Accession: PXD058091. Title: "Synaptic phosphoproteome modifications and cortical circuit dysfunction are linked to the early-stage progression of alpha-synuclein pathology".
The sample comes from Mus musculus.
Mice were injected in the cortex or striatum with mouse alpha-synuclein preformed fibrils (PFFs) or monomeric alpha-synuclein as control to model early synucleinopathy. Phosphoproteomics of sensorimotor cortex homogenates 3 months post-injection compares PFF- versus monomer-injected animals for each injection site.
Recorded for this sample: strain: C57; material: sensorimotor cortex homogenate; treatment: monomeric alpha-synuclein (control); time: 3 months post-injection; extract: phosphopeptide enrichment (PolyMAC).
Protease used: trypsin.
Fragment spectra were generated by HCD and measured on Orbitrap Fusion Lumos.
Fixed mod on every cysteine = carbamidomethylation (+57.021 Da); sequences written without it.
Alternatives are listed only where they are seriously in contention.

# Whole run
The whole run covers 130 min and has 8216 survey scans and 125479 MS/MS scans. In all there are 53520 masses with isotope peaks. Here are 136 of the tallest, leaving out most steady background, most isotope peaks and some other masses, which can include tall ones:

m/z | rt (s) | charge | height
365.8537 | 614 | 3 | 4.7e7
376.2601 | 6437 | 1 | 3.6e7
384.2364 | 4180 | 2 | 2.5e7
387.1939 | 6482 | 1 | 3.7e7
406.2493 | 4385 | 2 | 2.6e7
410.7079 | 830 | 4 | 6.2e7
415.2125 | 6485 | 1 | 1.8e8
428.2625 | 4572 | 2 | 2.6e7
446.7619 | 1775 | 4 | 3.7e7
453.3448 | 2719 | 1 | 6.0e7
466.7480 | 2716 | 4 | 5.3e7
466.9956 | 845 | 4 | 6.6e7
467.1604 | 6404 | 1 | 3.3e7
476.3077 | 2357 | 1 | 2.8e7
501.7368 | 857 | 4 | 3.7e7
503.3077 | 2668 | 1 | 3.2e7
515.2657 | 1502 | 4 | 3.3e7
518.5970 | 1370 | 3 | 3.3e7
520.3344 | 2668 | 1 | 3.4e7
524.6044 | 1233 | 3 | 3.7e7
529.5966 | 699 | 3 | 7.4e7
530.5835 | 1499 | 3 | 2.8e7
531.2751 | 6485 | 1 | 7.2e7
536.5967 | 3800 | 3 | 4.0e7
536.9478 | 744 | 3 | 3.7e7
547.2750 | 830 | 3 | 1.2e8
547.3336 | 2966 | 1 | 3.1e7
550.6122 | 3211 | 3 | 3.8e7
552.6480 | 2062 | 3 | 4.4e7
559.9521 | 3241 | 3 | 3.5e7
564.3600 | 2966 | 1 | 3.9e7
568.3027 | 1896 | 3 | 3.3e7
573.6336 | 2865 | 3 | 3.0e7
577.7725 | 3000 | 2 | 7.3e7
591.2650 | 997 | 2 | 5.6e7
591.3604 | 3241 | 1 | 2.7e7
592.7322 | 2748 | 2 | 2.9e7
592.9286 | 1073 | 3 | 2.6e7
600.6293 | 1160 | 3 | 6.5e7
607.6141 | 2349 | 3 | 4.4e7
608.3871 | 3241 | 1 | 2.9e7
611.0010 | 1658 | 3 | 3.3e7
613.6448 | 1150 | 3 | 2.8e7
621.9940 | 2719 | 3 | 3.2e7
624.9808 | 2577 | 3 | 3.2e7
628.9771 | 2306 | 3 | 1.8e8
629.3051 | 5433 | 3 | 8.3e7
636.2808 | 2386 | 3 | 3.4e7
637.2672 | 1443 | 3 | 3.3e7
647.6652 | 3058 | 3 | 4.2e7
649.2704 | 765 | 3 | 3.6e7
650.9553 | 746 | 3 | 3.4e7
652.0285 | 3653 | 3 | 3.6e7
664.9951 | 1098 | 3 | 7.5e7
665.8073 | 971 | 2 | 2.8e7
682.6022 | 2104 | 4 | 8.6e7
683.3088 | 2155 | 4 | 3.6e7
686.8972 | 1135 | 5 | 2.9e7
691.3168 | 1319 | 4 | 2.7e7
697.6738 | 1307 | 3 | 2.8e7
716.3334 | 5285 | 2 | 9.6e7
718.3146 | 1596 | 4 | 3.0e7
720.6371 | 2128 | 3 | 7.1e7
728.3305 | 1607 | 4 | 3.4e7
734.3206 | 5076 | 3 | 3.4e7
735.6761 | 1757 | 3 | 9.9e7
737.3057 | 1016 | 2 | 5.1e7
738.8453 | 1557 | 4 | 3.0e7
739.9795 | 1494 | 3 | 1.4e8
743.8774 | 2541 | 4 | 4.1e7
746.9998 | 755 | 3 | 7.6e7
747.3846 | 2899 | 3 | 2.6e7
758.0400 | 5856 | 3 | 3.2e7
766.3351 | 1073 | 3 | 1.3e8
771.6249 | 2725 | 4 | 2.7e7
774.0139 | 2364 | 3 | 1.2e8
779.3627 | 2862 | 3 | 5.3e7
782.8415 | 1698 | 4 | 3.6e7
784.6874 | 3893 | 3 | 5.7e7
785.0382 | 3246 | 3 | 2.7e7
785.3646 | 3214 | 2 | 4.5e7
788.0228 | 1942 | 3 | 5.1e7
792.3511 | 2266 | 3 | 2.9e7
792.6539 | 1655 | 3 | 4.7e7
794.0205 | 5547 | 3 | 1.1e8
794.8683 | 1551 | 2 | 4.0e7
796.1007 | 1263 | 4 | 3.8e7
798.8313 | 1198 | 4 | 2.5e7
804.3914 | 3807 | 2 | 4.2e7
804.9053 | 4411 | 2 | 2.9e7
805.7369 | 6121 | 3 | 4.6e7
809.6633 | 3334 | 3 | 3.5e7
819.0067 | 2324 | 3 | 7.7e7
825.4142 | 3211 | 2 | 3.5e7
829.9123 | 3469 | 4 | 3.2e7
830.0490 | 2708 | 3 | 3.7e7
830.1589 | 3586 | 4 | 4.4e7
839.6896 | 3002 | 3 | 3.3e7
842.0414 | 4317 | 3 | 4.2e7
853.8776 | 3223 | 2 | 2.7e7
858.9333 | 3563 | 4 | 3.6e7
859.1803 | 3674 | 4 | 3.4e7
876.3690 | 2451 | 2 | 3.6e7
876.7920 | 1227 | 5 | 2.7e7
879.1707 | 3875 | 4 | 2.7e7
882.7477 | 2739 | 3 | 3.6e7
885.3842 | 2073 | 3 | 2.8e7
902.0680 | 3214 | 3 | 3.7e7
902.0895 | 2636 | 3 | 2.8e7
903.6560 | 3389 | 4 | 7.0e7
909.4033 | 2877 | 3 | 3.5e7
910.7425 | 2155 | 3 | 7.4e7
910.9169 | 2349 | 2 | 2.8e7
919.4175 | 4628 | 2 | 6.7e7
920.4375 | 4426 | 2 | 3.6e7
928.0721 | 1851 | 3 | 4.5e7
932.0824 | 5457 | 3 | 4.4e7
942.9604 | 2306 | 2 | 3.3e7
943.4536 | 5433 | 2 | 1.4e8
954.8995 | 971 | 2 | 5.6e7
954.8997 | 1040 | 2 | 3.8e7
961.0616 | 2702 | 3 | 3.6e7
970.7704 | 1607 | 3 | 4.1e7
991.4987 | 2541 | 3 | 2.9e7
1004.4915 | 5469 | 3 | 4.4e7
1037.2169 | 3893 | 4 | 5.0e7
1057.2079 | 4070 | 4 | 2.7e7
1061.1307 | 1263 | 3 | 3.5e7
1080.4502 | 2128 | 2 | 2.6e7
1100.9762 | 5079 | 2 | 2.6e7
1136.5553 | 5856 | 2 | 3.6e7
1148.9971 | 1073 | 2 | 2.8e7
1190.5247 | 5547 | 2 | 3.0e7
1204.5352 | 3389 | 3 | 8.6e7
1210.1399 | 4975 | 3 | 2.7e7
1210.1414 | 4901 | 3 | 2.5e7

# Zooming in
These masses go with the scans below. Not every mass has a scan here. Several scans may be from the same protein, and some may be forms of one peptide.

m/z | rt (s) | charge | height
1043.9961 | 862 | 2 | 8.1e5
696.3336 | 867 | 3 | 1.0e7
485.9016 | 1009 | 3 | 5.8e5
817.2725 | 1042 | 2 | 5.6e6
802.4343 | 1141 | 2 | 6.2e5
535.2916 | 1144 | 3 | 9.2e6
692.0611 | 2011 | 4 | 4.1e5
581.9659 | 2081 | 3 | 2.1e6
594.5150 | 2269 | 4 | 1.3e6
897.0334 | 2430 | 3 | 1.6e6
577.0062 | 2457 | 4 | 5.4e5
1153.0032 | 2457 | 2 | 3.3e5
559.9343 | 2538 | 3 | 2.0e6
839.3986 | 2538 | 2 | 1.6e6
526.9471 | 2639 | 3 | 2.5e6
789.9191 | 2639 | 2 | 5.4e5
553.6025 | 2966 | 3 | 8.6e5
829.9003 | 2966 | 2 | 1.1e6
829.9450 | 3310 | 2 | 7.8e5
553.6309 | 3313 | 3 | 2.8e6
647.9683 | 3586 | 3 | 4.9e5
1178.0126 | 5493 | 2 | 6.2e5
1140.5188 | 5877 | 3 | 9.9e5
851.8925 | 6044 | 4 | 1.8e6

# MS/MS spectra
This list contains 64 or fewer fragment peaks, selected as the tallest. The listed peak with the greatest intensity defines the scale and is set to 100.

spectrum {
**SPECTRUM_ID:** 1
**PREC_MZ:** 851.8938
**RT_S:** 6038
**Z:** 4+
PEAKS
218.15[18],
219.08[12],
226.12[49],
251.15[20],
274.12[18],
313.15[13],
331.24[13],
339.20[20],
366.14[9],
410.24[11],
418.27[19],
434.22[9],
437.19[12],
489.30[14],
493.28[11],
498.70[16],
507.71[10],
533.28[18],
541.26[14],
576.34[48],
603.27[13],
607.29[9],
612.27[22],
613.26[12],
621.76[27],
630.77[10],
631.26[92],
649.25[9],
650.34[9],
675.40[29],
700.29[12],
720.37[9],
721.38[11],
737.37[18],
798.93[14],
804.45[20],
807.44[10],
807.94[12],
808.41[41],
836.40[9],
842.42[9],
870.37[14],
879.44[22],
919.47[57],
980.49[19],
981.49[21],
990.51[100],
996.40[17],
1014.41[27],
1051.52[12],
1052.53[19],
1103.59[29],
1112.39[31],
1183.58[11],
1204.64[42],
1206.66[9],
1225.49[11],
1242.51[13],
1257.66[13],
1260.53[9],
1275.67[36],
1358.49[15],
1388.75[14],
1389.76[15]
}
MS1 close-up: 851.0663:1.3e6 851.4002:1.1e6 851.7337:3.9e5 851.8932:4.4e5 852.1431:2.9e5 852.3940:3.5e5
Interpreted peaks: 218.15 [y_2], 331.24 [y_3], 418.27 [y_4], 489.30 [y_5], 576.34 [y_6], 675.40 [y_7], 804.45 [y_8], 919.47 [y_9], 990.51 [y_10], 1103.59 [y_11], 1204.64 [y_12], 1275.67 [y_13], 1388.75 [y_14], 807.44 [y_16^2+], 251.15 [b_2], 631.26 [b_5], 1358.49 [b_12], 1257.66 [y_13-H2O], 798.93 [y_16-NH3^2+], 434.22 [b_4-H3PO4], 533.28 [b_5-H3PO4], 613.26 [b_5-H2O], 700.29 [b_6-H3PO4], 1112.39 [b_10-H2O], 1260.53 [b_12-H3PO4], 630.77 [b_12-H3PO4^2+], 603.27 [a_5], 226.12 [PQ internal], 313.15 [SPQ internal], 339.20 [PQL internal], 410.24 [PQLA internal], 807.94 [y_16^2+ iso1], 1389.76 [y_14 iso1]
Candidate: HLS(+79.97)NVS(+79.97)STGSIDMVDSPQLATLADEVSASLAK selected as M+1
Est. probability: 0.35
Other possibilities: HLS(+79.97)NVSS(+79.97)TGSIDMVDSPQLATLADEVSASLAK selected as M+1 [0.25]; HLS(+79.97)NVSST(+79.97)GSIDMVDSPQLATLADEVSASLAK selected as M+1 [0.20]; HLS(+79.97)NVSSTGS(+79.97)IDMVDSPQLATLADEVSASLAK selected as M+1 [0.15]

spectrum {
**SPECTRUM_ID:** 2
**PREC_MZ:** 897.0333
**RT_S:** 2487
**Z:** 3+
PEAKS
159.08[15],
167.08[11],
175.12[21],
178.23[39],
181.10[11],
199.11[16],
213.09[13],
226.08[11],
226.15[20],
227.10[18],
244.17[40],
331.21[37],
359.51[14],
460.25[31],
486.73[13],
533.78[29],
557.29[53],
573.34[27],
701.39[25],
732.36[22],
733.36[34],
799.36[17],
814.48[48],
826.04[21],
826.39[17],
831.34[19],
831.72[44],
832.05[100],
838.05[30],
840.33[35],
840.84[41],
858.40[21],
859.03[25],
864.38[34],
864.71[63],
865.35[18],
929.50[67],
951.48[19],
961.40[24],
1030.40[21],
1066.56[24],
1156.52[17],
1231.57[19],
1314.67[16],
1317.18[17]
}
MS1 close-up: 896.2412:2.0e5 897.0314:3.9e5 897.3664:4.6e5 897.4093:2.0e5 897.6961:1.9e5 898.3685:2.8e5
Interpreted peaks: 175.12 [y_1], 331.21 [y_3], 460.25 [y_4], 573.34 [y_5], 701.39 [y_6], 814.48 [y_7], 929.50 [y_8], 1066.56 [y_9], 533.78 [y_9^2+], 159.08 [b_2], 732.36 [y_14-H3PO4^2+], 1030.40 [b_10-H3PO4], 864.38 [precursor-H3PO4^3+], 864.71 [precursor-H3PO4^3+ iso1]
Candidate: TGES(+79.97)ARSEDDAAS(+79.97)GEHDIQIEGVR
Est. probability: 0.50
Other possibilities: TGESARS(+79.97)EDDAAS(+79.97)GEHDIQIEGVR [0.30]; T(+79.97)GESARSEDDAAS(+79.97)GEHDIQIEGVR [0.10]

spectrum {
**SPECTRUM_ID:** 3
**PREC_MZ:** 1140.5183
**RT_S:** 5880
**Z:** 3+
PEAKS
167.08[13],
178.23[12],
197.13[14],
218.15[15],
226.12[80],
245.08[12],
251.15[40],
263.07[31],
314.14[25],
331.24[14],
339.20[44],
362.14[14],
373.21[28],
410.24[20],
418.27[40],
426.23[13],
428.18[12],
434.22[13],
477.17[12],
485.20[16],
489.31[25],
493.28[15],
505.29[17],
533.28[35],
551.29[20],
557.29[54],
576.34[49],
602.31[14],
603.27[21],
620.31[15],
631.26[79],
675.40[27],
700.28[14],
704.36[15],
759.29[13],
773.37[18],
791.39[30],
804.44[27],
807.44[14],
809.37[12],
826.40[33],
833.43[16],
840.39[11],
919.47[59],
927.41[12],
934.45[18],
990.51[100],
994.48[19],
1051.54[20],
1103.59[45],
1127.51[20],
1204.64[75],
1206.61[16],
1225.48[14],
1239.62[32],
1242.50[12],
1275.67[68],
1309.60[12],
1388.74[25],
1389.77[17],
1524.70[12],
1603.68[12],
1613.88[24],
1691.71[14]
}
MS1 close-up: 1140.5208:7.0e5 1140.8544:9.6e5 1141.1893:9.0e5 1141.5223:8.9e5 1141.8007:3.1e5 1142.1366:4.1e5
Interpreted peaks: 218.15 [y_2], 331.24 [y_3], 418.27 [y_4], 489.31 [y_5], 576.34 [y_6], 675.40 [y_7], 804.44 [y_8], 919.47 [y_9], 990.51 [y_10], 1103.59 [y_11], 1204.64 [y_12], 1275.67 [y_13], 1388.74 [y_14], 1613.88 [y_16], 807.44 [y_16^2+], 251.15 [b_2], 631.26 [b_5], 434.22 [b_4-H3PO4], 533.28 [b_5-H3PO4], 620.31 [b_6-H3PO4], 700.28 [b_6-H2O], 1225.48 [b_11-H2O], 1242.50 [b_23-NH3^2+], 603.27 [a_5], 226.12 [PQ internal], 245.08 [DE internal], 263.07 [DM(+15.99) internal], 339.20 [PQL internal], 362.14 [DM(+15.99)V internal], 410.24 [PQLA internal], 426.23 [SPQL internal], 477.17 [DM(+15.99)VD internal]
Candidate: HLS(+79.97)NVSSTGS(+79.97)IDM(+15.99)VDSPQLATLADEVSASLAK
Est. probability: 0.25
Other possibilities: HLS(+79.97)NVSSTGSIDM(+15.99)VDS(+79.97)PQLATLADEVSASLAK [0.20]; HLS(+79.97)NVSS(+79.97)TGSIDM(+15.99)VDSPQLATLADEVSASLAK [0.15]; HLS(+79.97)NVSST(+79.97)GSIDM(+15.99)VDSPQLATLADEVSASLAK [0.10]

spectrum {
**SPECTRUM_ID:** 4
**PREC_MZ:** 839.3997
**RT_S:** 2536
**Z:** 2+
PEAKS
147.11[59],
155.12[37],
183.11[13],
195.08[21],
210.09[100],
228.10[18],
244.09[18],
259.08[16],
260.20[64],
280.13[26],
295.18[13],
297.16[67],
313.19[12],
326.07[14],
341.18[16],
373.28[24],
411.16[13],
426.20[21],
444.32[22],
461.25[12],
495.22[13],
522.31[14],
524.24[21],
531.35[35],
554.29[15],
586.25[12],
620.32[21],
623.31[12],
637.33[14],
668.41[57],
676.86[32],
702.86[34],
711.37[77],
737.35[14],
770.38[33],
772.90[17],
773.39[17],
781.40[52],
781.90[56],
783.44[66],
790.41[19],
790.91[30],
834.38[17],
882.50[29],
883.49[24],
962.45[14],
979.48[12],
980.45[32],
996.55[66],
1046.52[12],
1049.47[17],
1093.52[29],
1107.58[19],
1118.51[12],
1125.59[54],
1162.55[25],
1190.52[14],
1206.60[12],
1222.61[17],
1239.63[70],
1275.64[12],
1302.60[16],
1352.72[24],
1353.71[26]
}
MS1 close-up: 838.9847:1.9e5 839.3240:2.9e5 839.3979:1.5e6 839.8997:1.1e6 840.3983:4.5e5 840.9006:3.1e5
Interpreted peaks: 147.11 [y_1], 260.20 [y_2], 373.28 [y_3], 444.32 [y_4], 531.35 [y_5], 668.41 [y_6], 783.44 [y_7], 882.50 [y_8], 996.55 [y_9], 1125.59 [y_10], 1239.63 [y_11], 620.32 [y_11^2+], 1352.72 [y_12], 676.86 [y_12^2+], 326.07 [b_3], 1107.58 [y_10-H2O], 554.29 [y_10-H2O^2+], 1222.61 [y_11-NH3], 711.37 [y_13-H3PO4^2+], 228.10 [b_3-H3PO4], 341.18 [b_4-H3PO4], 1049.47 [b_10-H3PO4], 790.41 [precursor-H3PO4^2+], 244.09 [NE internal], 411.16 [DHSA internal], 790.91 [precursor-H3PO4^2+ iso1]
Candidate: ASS(+79.97)LNENVDHSALLK
Est. probability: 0.90
Other possibilities: AS(+79.97)SLNENVDHSALLK [0.10]

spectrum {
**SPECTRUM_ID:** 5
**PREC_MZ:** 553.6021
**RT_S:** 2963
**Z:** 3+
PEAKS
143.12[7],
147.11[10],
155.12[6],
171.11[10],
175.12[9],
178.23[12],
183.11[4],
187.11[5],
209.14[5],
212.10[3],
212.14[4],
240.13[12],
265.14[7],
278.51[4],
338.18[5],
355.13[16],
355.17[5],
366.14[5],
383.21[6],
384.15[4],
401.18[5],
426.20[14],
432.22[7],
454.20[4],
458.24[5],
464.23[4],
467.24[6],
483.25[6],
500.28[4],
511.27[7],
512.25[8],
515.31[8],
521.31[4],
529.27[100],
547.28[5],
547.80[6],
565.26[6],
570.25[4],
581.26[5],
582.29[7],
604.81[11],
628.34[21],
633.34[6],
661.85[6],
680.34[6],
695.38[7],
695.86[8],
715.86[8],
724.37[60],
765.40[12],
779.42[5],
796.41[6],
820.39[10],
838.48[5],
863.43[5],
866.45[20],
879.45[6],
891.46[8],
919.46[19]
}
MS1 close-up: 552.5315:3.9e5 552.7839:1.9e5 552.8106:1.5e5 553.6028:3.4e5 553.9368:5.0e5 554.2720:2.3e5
Interpreted peaks: 147.11 [y_1], 432.22 [y_5], 529.27 [y_6], 265.14 [y_6^2+], 628.34 [y_7], 765.40 [y_8], 383.21 [y_8^2+], 866.45 [y_9], 604.81 [y_12^2+], 171.11 [b_2], 512.25 [y_6-NH3], 695.86 [y_14-H3PO4^2+], 724.37 [y_15-H3PO4^2+], 240.13 [b_3-H3PO4], 582.29 [b_6-H3PO4], 695.38 [b_7-H3PO4], 796.41 [b_8-H3PO4], 467.24 [b_9-H3PO4^2+], 143.12 [a_2], 212.10 [PGG internal], 338.18 [THV internal]
Candidate: IGS(+79.97)LDNITHVPGGGNK
Est. probability: 0.99

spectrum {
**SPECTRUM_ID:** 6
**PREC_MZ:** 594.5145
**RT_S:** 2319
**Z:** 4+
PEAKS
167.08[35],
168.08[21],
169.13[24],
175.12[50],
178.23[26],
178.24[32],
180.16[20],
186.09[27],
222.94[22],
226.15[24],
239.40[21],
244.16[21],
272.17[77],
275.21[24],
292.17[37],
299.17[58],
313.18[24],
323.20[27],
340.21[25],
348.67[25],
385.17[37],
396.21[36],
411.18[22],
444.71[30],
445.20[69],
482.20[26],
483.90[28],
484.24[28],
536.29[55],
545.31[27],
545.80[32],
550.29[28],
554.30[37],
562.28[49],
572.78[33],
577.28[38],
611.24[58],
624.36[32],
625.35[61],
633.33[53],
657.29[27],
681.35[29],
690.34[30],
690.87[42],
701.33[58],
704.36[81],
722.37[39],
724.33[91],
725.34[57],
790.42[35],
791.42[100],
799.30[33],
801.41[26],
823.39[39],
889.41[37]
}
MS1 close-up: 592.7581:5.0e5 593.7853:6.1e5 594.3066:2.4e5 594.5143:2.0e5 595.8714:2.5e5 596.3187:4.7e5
Interpreted peaks: 175.12 [y_1], 272.17 [y_2], 799.30 [y_7], 482.20 [b_5], 611.24 [b_6], 724.33 [b_7], 823.39 [b_8], 701.33 [y_7-H3PO4]
Candidate: TDHGAEIVYKS(+79.97)PVVSGDTS(+79.97)PR
Est. probability: 0.55
Other possibilities: TDHGAEIVYKS(+79.97)PVVS(+79.97)GDTSPR [0.15]; TDHGAEIVYKS(+79.97)PVVSGDT(+79.97)SPR [0.15]

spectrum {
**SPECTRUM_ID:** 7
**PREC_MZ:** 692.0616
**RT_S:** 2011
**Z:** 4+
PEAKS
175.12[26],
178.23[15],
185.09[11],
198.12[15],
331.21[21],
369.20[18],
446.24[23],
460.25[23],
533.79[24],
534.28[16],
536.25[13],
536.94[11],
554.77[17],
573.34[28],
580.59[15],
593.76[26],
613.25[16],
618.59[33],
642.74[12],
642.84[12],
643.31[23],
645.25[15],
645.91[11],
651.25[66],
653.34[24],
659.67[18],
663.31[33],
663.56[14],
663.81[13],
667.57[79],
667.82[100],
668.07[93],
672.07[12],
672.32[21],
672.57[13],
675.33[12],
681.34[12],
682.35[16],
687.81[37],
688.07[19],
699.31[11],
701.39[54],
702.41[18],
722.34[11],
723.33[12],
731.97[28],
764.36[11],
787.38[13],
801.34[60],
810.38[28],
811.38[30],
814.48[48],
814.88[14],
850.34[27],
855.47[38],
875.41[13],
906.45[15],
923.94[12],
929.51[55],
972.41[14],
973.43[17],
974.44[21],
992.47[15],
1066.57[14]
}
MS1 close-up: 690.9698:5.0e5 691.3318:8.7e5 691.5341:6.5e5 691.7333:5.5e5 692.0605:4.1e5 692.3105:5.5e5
Interpreted peaks: 175.12 [y_1], 331.21 [y_3], 460.25 [y_4], 573.34 [y_5], 701.39 [y_6], 814.48 [y_7], 929.51 [y_8], 1066.57 [y_9], 533.79 [y_9^2+], 651.25 [b_18^3+], 536.25 [b_10-H3PO4^2+], 593.76 [b_11-H3PO4^2+], 801.34 [b_16-H3PO4^2+], 667.57 [precursor-H3PO4^4+], 687.81 [precursor-NH3^4+], 667.82 [precursor-H3PO4^4+ iso1], 668.07 [precursor-H3PO4^4+ iso2]
Candidate: RT(+79.97)GESARSEDDAASGEHDIQIEGVR
Est. probability: 0.40
Other possibilities: RTGESARS(+79.97)EDDAASGEHDIQIEGVR [0.25]; RTGES(+79.97)ARSEDDAASGEHDIQIEGVR [0.25]

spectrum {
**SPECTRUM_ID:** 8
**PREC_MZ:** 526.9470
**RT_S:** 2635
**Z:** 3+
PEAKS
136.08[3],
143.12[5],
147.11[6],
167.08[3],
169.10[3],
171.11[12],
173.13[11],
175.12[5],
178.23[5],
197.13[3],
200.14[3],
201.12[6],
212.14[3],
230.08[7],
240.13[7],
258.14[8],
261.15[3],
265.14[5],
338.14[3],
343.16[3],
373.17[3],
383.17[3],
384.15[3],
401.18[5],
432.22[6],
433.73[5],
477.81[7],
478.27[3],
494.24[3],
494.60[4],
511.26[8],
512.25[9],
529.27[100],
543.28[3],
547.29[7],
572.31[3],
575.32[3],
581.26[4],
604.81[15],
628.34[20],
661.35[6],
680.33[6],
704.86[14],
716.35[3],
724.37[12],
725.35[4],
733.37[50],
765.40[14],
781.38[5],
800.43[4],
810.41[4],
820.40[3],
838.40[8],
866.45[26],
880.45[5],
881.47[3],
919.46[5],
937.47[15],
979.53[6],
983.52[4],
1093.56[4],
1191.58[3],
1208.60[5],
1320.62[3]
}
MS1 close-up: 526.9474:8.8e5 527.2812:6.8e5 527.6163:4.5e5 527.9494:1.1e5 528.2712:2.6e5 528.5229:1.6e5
Compared with scan 5, this peptide measures about 79.97 Da lighter. Recurring here: scan 5's y_1, y_5, y_6, y_6^2+, y_7, y_8, y_9 and y_12^2+.
Interpreted peaks: 147.11 [y_1], 261.15 [y_2], 432.22 [y_5], 529.27 [y_6], 265.14 [y_6^2+], 628.34 [y_7], 765.40 [y_8], 866.45 [y_9], 433.73 [y_9^2+], 979.53 [y_10], 1093.56 [y_11], 547.29 [y_11^2+], 1208.60 [y_12], 604.81 [y_12^2+], 661.35 [y_13^2+], 704.86 [y_14^2+], 733.37 [y_15^2+], 171.11 [b_2], 258.14 [b_3], 512.25 [y_6-NH3], 1191.58 [y_12-NH3], 724.37 [y_15-H2O^2+], 240.13 [b_3-H2O], 143.12 [a_2], 173.13 [SL-CO internal], 197.13 [VP internal], 201.12 [SL internal], 230.08 [DN internal], 343.16 [LDN internal], 373.17 [GSLD internal], 383.17 [PGGGN internal]
Candidate: IGSLDNITHVPGGGNK
Est. probability: 0.99

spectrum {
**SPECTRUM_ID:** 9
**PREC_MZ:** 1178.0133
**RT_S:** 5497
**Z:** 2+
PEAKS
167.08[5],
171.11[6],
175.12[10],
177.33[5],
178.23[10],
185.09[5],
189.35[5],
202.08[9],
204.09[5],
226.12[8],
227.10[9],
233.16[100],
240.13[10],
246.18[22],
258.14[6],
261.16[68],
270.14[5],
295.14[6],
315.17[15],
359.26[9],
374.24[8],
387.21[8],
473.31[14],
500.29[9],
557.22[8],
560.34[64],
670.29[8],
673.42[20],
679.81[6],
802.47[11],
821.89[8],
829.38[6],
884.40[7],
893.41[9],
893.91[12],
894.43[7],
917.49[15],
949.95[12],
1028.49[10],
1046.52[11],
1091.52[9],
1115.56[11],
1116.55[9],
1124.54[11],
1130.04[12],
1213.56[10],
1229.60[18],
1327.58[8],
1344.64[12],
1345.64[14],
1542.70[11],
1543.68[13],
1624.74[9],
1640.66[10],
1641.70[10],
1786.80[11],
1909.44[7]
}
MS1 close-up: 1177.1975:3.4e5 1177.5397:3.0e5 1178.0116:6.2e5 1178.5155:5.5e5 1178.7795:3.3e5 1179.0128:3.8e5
Interpreted peaks: 246.18 [y_2], 359.26 [y_3], 473.31 [y_4], 560.34 [y_5], 673.42 [y_6], 802.47 [y_7], 917.49 [y_8], 1046.52 [y_9], 1327.58 [y_11], 261.16 [b_2], 374.24 [b_3], 1115.56 [y_10-H3PO4], 1229.60 [y_11-H3PO4], 1344.64 [y_12-H3PO4], 1640.66 [y_14-H3PO4], 500.29 [b_5-H2O], 233.16 [a_2], 171.11 [IG internal], 202.08 [SN internal], 240.13 [IGS-H2O internal], 258.14 [IGS internal], 315.17 [ISN internal], 1345.64 [y_12-H3PO4 iso1]
Candidate: FIIGSVS(+79.97)EDNS(+79.97)EDEISNLVK
Est. probability: 0.70
Other possibilities: FIIGS(+79.97)VSEDNS(+79.97)EDEISNLVK [0.25]

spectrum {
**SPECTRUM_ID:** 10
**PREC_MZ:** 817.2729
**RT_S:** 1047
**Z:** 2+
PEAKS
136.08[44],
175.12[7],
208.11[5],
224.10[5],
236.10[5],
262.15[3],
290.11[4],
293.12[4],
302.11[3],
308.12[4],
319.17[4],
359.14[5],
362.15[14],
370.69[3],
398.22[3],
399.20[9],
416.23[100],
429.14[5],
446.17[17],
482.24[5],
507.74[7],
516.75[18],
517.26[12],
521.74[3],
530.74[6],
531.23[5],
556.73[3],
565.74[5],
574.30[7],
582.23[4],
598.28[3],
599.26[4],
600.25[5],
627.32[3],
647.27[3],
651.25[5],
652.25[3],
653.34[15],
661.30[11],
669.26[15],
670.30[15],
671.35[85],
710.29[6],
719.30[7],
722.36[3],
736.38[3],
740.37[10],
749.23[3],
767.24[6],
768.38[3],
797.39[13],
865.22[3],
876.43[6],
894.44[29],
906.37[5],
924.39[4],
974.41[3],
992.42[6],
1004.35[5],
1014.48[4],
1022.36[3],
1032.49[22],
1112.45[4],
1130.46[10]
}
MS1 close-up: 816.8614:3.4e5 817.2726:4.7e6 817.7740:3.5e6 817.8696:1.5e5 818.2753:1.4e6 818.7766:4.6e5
Interpreted peaks: 175.12 [y_1], 262.15 [y_2], 319.17 [y_3], 416.23 [y_4], 574.30 [y_6], 671.35 [y_7], 992.42 [y_10], 308.12 [b_3], 398.22 [y_4-H2O], 399.20 [y_4-NH3], 653.34 [y_7-H2O], 740.37 [y_8-H3PO4], 370.69 [y_8-H3PO4^2+], 797.39 [y_9-H3PO4], 894.44 [y_10-H3PO4], 974.41 [y_10-H2O], 290.11 [b_3-H2O], 865.22 [b_8-H3PO4], 136.08 [Y immonium]
Candidate: SGYS(+79.97)S(+79.97)PGS(+79.97)PGTPGSR
Est. probability: 0.95

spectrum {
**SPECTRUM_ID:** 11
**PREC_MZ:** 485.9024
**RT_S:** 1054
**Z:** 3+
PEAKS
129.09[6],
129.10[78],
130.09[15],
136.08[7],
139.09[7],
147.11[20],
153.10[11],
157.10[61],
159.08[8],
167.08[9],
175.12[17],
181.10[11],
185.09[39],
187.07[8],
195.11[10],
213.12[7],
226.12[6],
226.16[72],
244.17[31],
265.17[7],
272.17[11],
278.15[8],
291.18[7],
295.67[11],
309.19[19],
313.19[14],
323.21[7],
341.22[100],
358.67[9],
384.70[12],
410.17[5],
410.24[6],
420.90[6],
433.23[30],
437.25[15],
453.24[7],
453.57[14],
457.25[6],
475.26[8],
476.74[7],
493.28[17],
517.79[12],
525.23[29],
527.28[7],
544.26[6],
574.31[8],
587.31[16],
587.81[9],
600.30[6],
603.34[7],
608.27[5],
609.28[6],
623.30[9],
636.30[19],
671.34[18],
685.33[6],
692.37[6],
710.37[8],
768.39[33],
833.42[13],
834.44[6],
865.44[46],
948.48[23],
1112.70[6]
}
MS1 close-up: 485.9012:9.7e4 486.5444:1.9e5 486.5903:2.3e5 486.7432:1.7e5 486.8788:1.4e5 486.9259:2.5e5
Interpreted peaks: 147.11 [y_1], 244.17 [y_2], 341.22 [y_3], 527.28 [y_5], 671.34 [y_7], 768.39 [y_8], 384.70 [y_8^2+], 865.44 [y_9], 433.23 [y_9^2+], 636.30 [y_12^2+], 185.09 [b_2], 410.24 [b_4], 129.10 [y_1-H2O], 130.09 [y_1-NH3], 226.16 [y_2-H2O], 323.21 [y_3-H2O], 948.48 [y_10-H3PO4], 587.31 [y_12-H3PO4^2+], 167.08 [b_2-H2O], 493.28 [b_5-H3PO4], 295.67 [b_6-H3PO4^2+], 157.10 [a_2], 453.24 [precursor-H3PO4^3+], 159.08 [GE-CO internal], 187.07 [GE internal], 195.11 [PP internal], 313.19 [SPK internal], 525.23 [PPGSGE internal]
Candidate: PSPKT(+79.97)PPGSGEPPK
Est. probability: 0.99

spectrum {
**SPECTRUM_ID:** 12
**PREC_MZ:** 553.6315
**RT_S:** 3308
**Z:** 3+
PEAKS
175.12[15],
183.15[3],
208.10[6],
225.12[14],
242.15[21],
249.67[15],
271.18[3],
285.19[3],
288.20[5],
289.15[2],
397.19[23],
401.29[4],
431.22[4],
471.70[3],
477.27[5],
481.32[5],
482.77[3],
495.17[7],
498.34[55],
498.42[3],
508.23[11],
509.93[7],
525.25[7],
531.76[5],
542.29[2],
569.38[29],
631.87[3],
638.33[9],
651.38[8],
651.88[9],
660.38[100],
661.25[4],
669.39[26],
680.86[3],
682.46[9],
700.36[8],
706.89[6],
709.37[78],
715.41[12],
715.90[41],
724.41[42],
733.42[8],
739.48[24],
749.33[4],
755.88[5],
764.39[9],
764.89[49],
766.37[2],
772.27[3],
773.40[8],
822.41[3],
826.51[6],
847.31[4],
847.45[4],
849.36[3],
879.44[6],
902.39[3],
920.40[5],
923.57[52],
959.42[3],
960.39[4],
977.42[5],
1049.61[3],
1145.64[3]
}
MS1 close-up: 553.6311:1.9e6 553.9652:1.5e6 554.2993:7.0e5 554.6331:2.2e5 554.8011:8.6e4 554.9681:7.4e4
Interpreted peaks: 175.12 [y_1], 288.20 [y_2], 401.29 [y_3], 498.34 [y_4], 249.67 [y_4^2+], 569.38 [y_5], 285.19 [y_5^2+], 682.46 [y_6], 739.48 [y_7], 826.51 [y_8], 923.57 [y_9], 680.86 [y_13^2+], 709.37 [y_14^2+], 773.40 [y_15^2+], 242.15 [b_2], 920.40 [b_9], 977.42 [b_10], 481.32 [y_4-NH3], 1049.61 [y_11-H3PO4], 631.87 [y_13-H3PO4^2+], 660.38 [y_14-H3PO4^2+], 700.36 [y_14-H2O^2+], 724.41 [y_15-H3PO4^2+], 764.39 [y_15-H2O^2+], 764.89 [y_15-NH3^2+], 225.12 [b_2-NH3], 638.33 [b_7-H3PO4], 902.39 [b_9-H2O], 879.44 [b_10-H3PO4], 959.42 [b_10-H2O], 960.39 [b_10-NH3], 271.18 [a_3]
Candidate: IQGGRGS(+79.97)PSGLAPILR
Est. probability: 0.99

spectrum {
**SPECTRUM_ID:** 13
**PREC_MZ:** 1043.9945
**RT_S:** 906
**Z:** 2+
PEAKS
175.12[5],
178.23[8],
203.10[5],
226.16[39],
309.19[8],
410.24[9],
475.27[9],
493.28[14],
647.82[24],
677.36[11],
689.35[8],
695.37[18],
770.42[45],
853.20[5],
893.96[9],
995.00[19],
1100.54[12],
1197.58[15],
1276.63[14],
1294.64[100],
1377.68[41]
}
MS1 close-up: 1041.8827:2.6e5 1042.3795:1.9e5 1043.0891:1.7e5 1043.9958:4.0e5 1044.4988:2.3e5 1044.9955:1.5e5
Interpreted peaks: 175.12 [y_1], 770.42 [y_7], 1100.54 [y_11], 1197.58 [y_12], 1294.64 [y_13], 647.82 [y_13^2+], 203.10 [b_2], 1276.63 [y_13-H2O], 1377.68 [y_14-H3PO4], 689.35 [y_14-H3PO4^2+], 893.96 [y_18-H3PO4^2+], 695.37 [b_7-H3PO4], 995.00 [precursor-H3PO4^2+], 226.16 [PK internal], 410.24 [PSPK internal]
Candidate: TTPSPKT(+79.97)PPGSGEPPKSGER
Est. probability: 0.85
Other possibilities: TTPS(+79.97)PKTPPGSGEPPKSGER [0.05]

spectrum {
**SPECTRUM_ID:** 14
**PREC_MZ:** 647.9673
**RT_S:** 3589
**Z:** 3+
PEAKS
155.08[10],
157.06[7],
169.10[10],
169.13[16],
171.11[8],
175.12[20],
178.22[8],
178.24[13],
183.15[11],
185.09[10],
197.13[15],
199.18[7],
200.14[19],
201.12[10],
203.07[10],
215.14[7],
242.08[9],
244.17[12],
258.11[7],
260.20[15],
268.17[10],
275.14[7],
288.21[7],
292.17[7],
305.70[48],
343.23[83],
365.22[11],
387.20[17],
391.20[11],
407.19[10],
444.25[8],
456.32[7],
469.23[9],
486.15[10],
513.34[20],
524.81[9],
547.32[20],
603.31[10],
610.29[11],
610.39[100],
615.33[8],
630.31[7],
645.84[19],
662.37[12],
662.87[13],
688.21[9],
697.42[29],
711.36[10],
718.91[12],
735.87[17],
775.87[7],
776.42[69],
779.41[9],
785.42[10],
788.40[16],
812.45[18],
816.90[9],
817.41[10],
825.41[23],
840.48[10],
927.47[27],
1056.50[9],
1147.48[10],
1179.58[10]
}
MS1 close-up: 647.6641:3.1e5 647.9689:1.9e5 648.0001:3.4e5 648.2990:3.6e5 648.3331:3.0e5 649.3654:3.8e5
Interpreted peaks: 343.23 [y_3], 456.32 [y_4], 513.34 [y_5], 610.39 [y_6], 305.70 [y_6^2+], 697.42 [y_7], 812.45 [y_8], 927.47 [y_9], 200.14 [b_2], 547.32 [b_5], 1147.48 [b_11-H3PO4], 268.17 [PGL internal], 365.22 [PGLP internal]
Candidate: AKFSIGS(+79.97)DEDDSPGLPVK
Est. probability: 0.90
Other possibilities: AKFS(+79.97)IGSDEDDSPGLPVK [0.05]

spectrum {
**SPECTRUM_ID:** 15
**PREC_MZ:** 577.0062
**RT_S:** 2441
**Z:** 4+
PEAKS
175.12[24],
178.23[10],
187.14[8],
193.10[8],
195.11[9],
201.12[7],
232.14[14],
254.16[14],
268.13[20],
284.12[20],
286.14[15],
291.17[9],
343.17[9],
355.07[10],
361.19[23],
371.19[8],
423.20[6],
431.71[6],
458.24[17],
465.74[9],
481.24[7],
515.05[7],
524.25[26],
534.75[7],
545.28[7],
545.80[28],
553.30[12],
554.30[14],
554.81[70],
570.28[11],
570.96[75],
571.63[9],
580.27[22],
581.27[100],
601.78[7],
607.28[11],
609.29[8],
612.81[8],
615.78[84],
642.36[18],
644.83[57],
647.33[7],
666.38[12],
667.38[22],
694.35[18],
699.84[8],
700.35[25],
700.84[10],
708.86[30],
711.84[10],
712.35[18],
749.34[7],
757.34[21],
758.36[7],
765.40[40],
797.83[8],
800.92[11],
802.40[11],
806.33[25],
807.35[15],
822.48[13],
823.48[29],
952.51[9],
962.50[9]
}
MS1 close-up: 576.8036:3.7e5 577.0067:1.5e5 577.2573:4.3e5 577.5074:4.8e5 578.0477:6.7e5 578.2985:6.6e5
Interpreted peaks: 175.12 [y_1], 232.14 [y_2], 361.19 [y_3], 524.25 [y_4], 581.27 [y_5], 694.35 [y_6], 254.16 [b_2], 802.40 [b_6], 465.74 [b_7^2+], 806.33 [b_13^2+], 343.17 [y_3-H2O], 431.71 [y_8-H2O^2+], 647.33 [b_5-H2O], 580.27 [b_9-H3PO4^2+], 615.78 [b_10-H3PO4^2+], 757.34 [b_13-H3PO4^2+], 797.83 [b_13-NH3^2+], 284.12 [PAD internal], 286.14 [DLG internal]
Candidate: RPWPQHQCS(+79.97)APADLGYEGR
Est. probability: 0.98

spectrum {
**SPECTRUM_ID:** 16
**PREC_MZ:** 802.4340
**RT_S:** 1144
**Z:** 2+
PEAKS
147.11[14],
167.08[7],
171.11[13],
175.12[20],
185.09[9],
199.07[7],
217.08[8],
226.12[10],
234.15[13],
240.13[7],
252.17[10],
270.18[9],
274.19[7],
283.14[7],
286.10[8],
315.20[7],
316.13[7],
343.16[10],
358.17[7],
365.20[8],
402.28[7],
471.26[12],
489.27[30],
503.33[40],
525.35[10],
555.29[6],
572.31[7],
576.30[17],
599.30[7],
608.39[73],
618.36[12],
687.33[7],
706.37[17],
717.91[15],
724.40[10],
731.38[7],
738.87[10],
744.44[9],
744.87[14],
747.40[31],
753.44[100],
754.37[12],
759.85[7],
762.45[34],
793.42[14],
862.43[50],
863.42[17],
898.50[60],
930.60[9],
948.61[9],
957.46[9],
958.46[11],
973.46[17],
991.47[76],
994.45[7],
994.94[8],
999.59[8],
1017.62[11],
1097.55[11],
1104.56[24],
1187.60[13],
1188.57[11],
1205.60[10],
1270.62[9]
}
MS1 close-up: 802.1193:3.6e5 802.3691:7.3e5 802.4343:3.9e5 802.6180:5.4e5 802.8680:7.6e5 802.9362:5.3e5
Interpreted peaks: 147.11 [y_1], 234.15 [y_2], 489.27 [y_5], 576.30 [y_6], 898.50 [y_9], 171.11 [b_2], 270.18 [b_3], 525.35 [b_5], 706.37 [b_6], 471.26 [y_5-H2O], 252.17 [b_3-H2O], 608.39 [b_6-H3PO4], 1017.62 [b_10-H3PO4], 753.44 [precursor-H3PO4^2+], 793.42 [precursor-H2O^2+], 343.16 [SPSA internal]
Candidate: VAVVRT(+79.97)PPKSPSASK
Est. probability: 0.99

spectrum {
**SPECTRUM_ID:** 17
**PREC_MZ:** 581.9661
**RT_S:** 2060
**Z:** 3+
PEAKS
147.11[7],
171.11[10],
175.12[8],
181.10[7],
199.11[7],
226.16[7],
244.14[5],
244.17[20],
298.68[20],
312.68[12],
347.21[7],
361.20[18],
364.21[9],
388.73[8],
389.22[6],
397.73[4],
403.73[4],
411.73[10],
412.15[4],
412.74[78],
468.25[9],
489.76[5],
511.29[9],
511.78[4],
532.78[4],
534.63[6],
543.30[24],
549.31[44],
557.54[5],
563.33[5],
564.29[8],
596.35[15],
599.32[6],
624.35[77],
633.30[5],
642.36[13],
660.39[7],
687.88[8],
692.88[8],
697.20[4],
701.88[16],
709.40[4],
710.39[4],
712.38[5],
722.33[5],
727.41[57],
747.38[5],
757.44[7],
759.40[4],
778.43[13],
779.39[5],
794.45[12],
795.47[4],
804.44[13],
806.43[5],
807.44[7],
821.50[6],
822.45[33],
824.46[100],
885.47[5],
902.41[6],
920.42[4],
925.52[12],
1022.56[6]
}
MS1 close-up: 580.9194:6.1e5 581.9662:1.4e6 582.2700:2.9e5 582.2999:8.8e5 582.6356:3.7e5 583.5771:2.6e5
Interpreted peaks: 147.11 [y_1], 244.17 [y_2], 727.41 [y_6], 364.21 [y_6^2+], 824.46 [y_7], 412.74 [y_7^2+], 925.52 [y_8], 1022.56 [y_9], 511.78 [y_9^2+], 722.33 [b_6], 920.42 [b_8], 226.16 [y_2-H2O], 511.29 [y_4-H2O], 709.40 [y_6-H2O], 710.39 [y_6-NH3], 807.44 [y_7-NH3], 403.73 [y_7-H2O^2+], 624.35 [b_6-H3PO4], 312.68 [b_6-H3PO4^2+], 361.20 [b_7-H3PO4^2+], 822.45 [b_8-H3PO4], 902.41 [b_8-H2O], 411.73 [b_8-H3PO4^2+], 701.88 [b_13-H3PO4^2+], 549.31 [precursor-H3PO4^3+], 171.11 [TP-CO internal], 181.10 [TP-H2O internal], 199.11 [TP internal]
Candidate: S(+79.97)RTPSLPTPPTREPK
Est. probability: 0.35
Other possibilities: SRT(+79.97)PSLPTPPTREPK [0.35]; SRTPS(+79.97)LPTPPTREPK [0.20]

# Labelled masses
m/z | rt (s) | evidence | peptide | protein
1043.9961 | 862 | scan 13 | TTPSPKT(+79.97)PPGSGEPPKSGER (site uncertain) | Mapt
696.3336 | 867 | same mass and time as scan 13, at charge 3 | TTPSPKT(+79.97)PPGSGEPPKSGER (site uncertain) | Mapt
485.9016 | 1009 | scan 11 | PSPKT(+79.97)PPGSGEPPK | Mapt
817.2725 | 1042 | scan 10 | SGYS(+79.97)S(+79.97)PGS(+79.97)PGTPGSR | Mapt
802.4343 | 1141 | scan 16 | VAVVRT(+79.97)PPKSPSASK | Mapt
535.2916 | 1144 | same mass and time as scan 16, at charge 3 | VAVVRT(+79.97)PPKSPSASK | Mapt
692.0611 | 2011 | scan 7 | RT(+79.97)GESARSEDDAASGEHDIQIEGVR (site uncertain) | Svop
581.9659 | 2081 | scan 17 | S(+79.97)RTPSLPTPPTREPK (site uncertain) | Mapt
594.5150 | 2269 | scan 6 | TDHGAEIVYKS(+79.97)PVVSGDTS(+79.97)PR (site uncertain) | Mapt
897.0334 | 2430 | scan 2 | TGES(+79.97)ARSEDDAAS(+79.97)GEHDIQIEGVR (site uncertain) | Svop
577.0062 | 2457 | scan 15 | RPWPQHQCS(+79.97)APADLGYEGR | Ppm1e
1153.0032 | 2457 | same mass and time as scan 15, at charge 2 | RPWPQHQCS(+79.97)APADLGYEGR | Ppm1e
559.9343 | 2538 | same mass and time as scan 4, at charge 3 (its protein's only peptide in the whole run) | ASS(+79.97)LNENVDHSALLK (site uncertain) | Ppp1r9b (rests on one peptide)
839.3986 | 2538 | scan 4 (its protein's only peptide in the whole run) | ASS(+79.97)LNENVDHSALLK (site uncertain) | Ppp1r9b (rests on one peptide)
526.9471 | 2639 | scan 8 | IGSLDNITHVPGGGNK | Mapt
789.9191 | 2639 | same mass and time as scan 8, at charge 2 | IGSLDNITHVPGGGNK | Mapt
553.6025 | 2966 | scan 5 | IGS(+79.97)LDNITHVPGGGNK | Mapt
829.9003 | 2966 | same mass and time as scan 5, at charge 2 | IGS(+79.97)LDNITHVPGGGNK | Mapt
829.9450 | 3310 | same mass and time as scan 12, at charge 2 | IQGGRGS(+79.97)PSGLAPILR | Slc4a3
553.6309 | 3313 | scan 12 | IQGGRGS(+79.97)PSGLAPILR | Slc4a3
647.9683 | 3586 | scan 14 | AKFSIGS(+79.97)DEDDSPGLPVK (site uncertain) | Slc4a3
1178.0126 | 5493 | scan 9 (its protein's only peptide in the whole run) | FIIGSVS(+79.97)EDNS(+79.97)EDEISNLVK (site uncertain) | Acaca (rests on one peptide)
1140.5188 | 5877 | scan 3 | HLS(+79.97)NVSSTGS(+79.97)IDM(+15.99)VDSPQLATLADEVSASLAK (only a guess) | Mapt, if the peptide is right
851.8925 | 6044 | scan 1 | HLS(+79.97)NVS(+79.97)STGSIDMVDSPQLATLADEVSASLAK selected as M+1 (site uncertain) | Mapt

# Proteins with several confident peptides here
- Scans 1, 5, 6, 8, 10, 11, 13, 16 and 17: 8 peptides of Microtubule-associated protein tau (Mapt, P10637). These scans cover residues 467-516, 518-532, 646-661 and 678-730 of its 733 residues. Scan 3 may belong here too.
- Scans 2 and 7: 2 peptides of Synaptic vesicle 2-related protein (Svop, Q8BFT9). These scans cover residues 18-42 of its 548 residues.
- Scans 12 and 14: 2 peptides of Anion exchange protein 3 (Slc4a3, P16283). These scans cover residues 164-181 and 290-305 of its 1227 residues.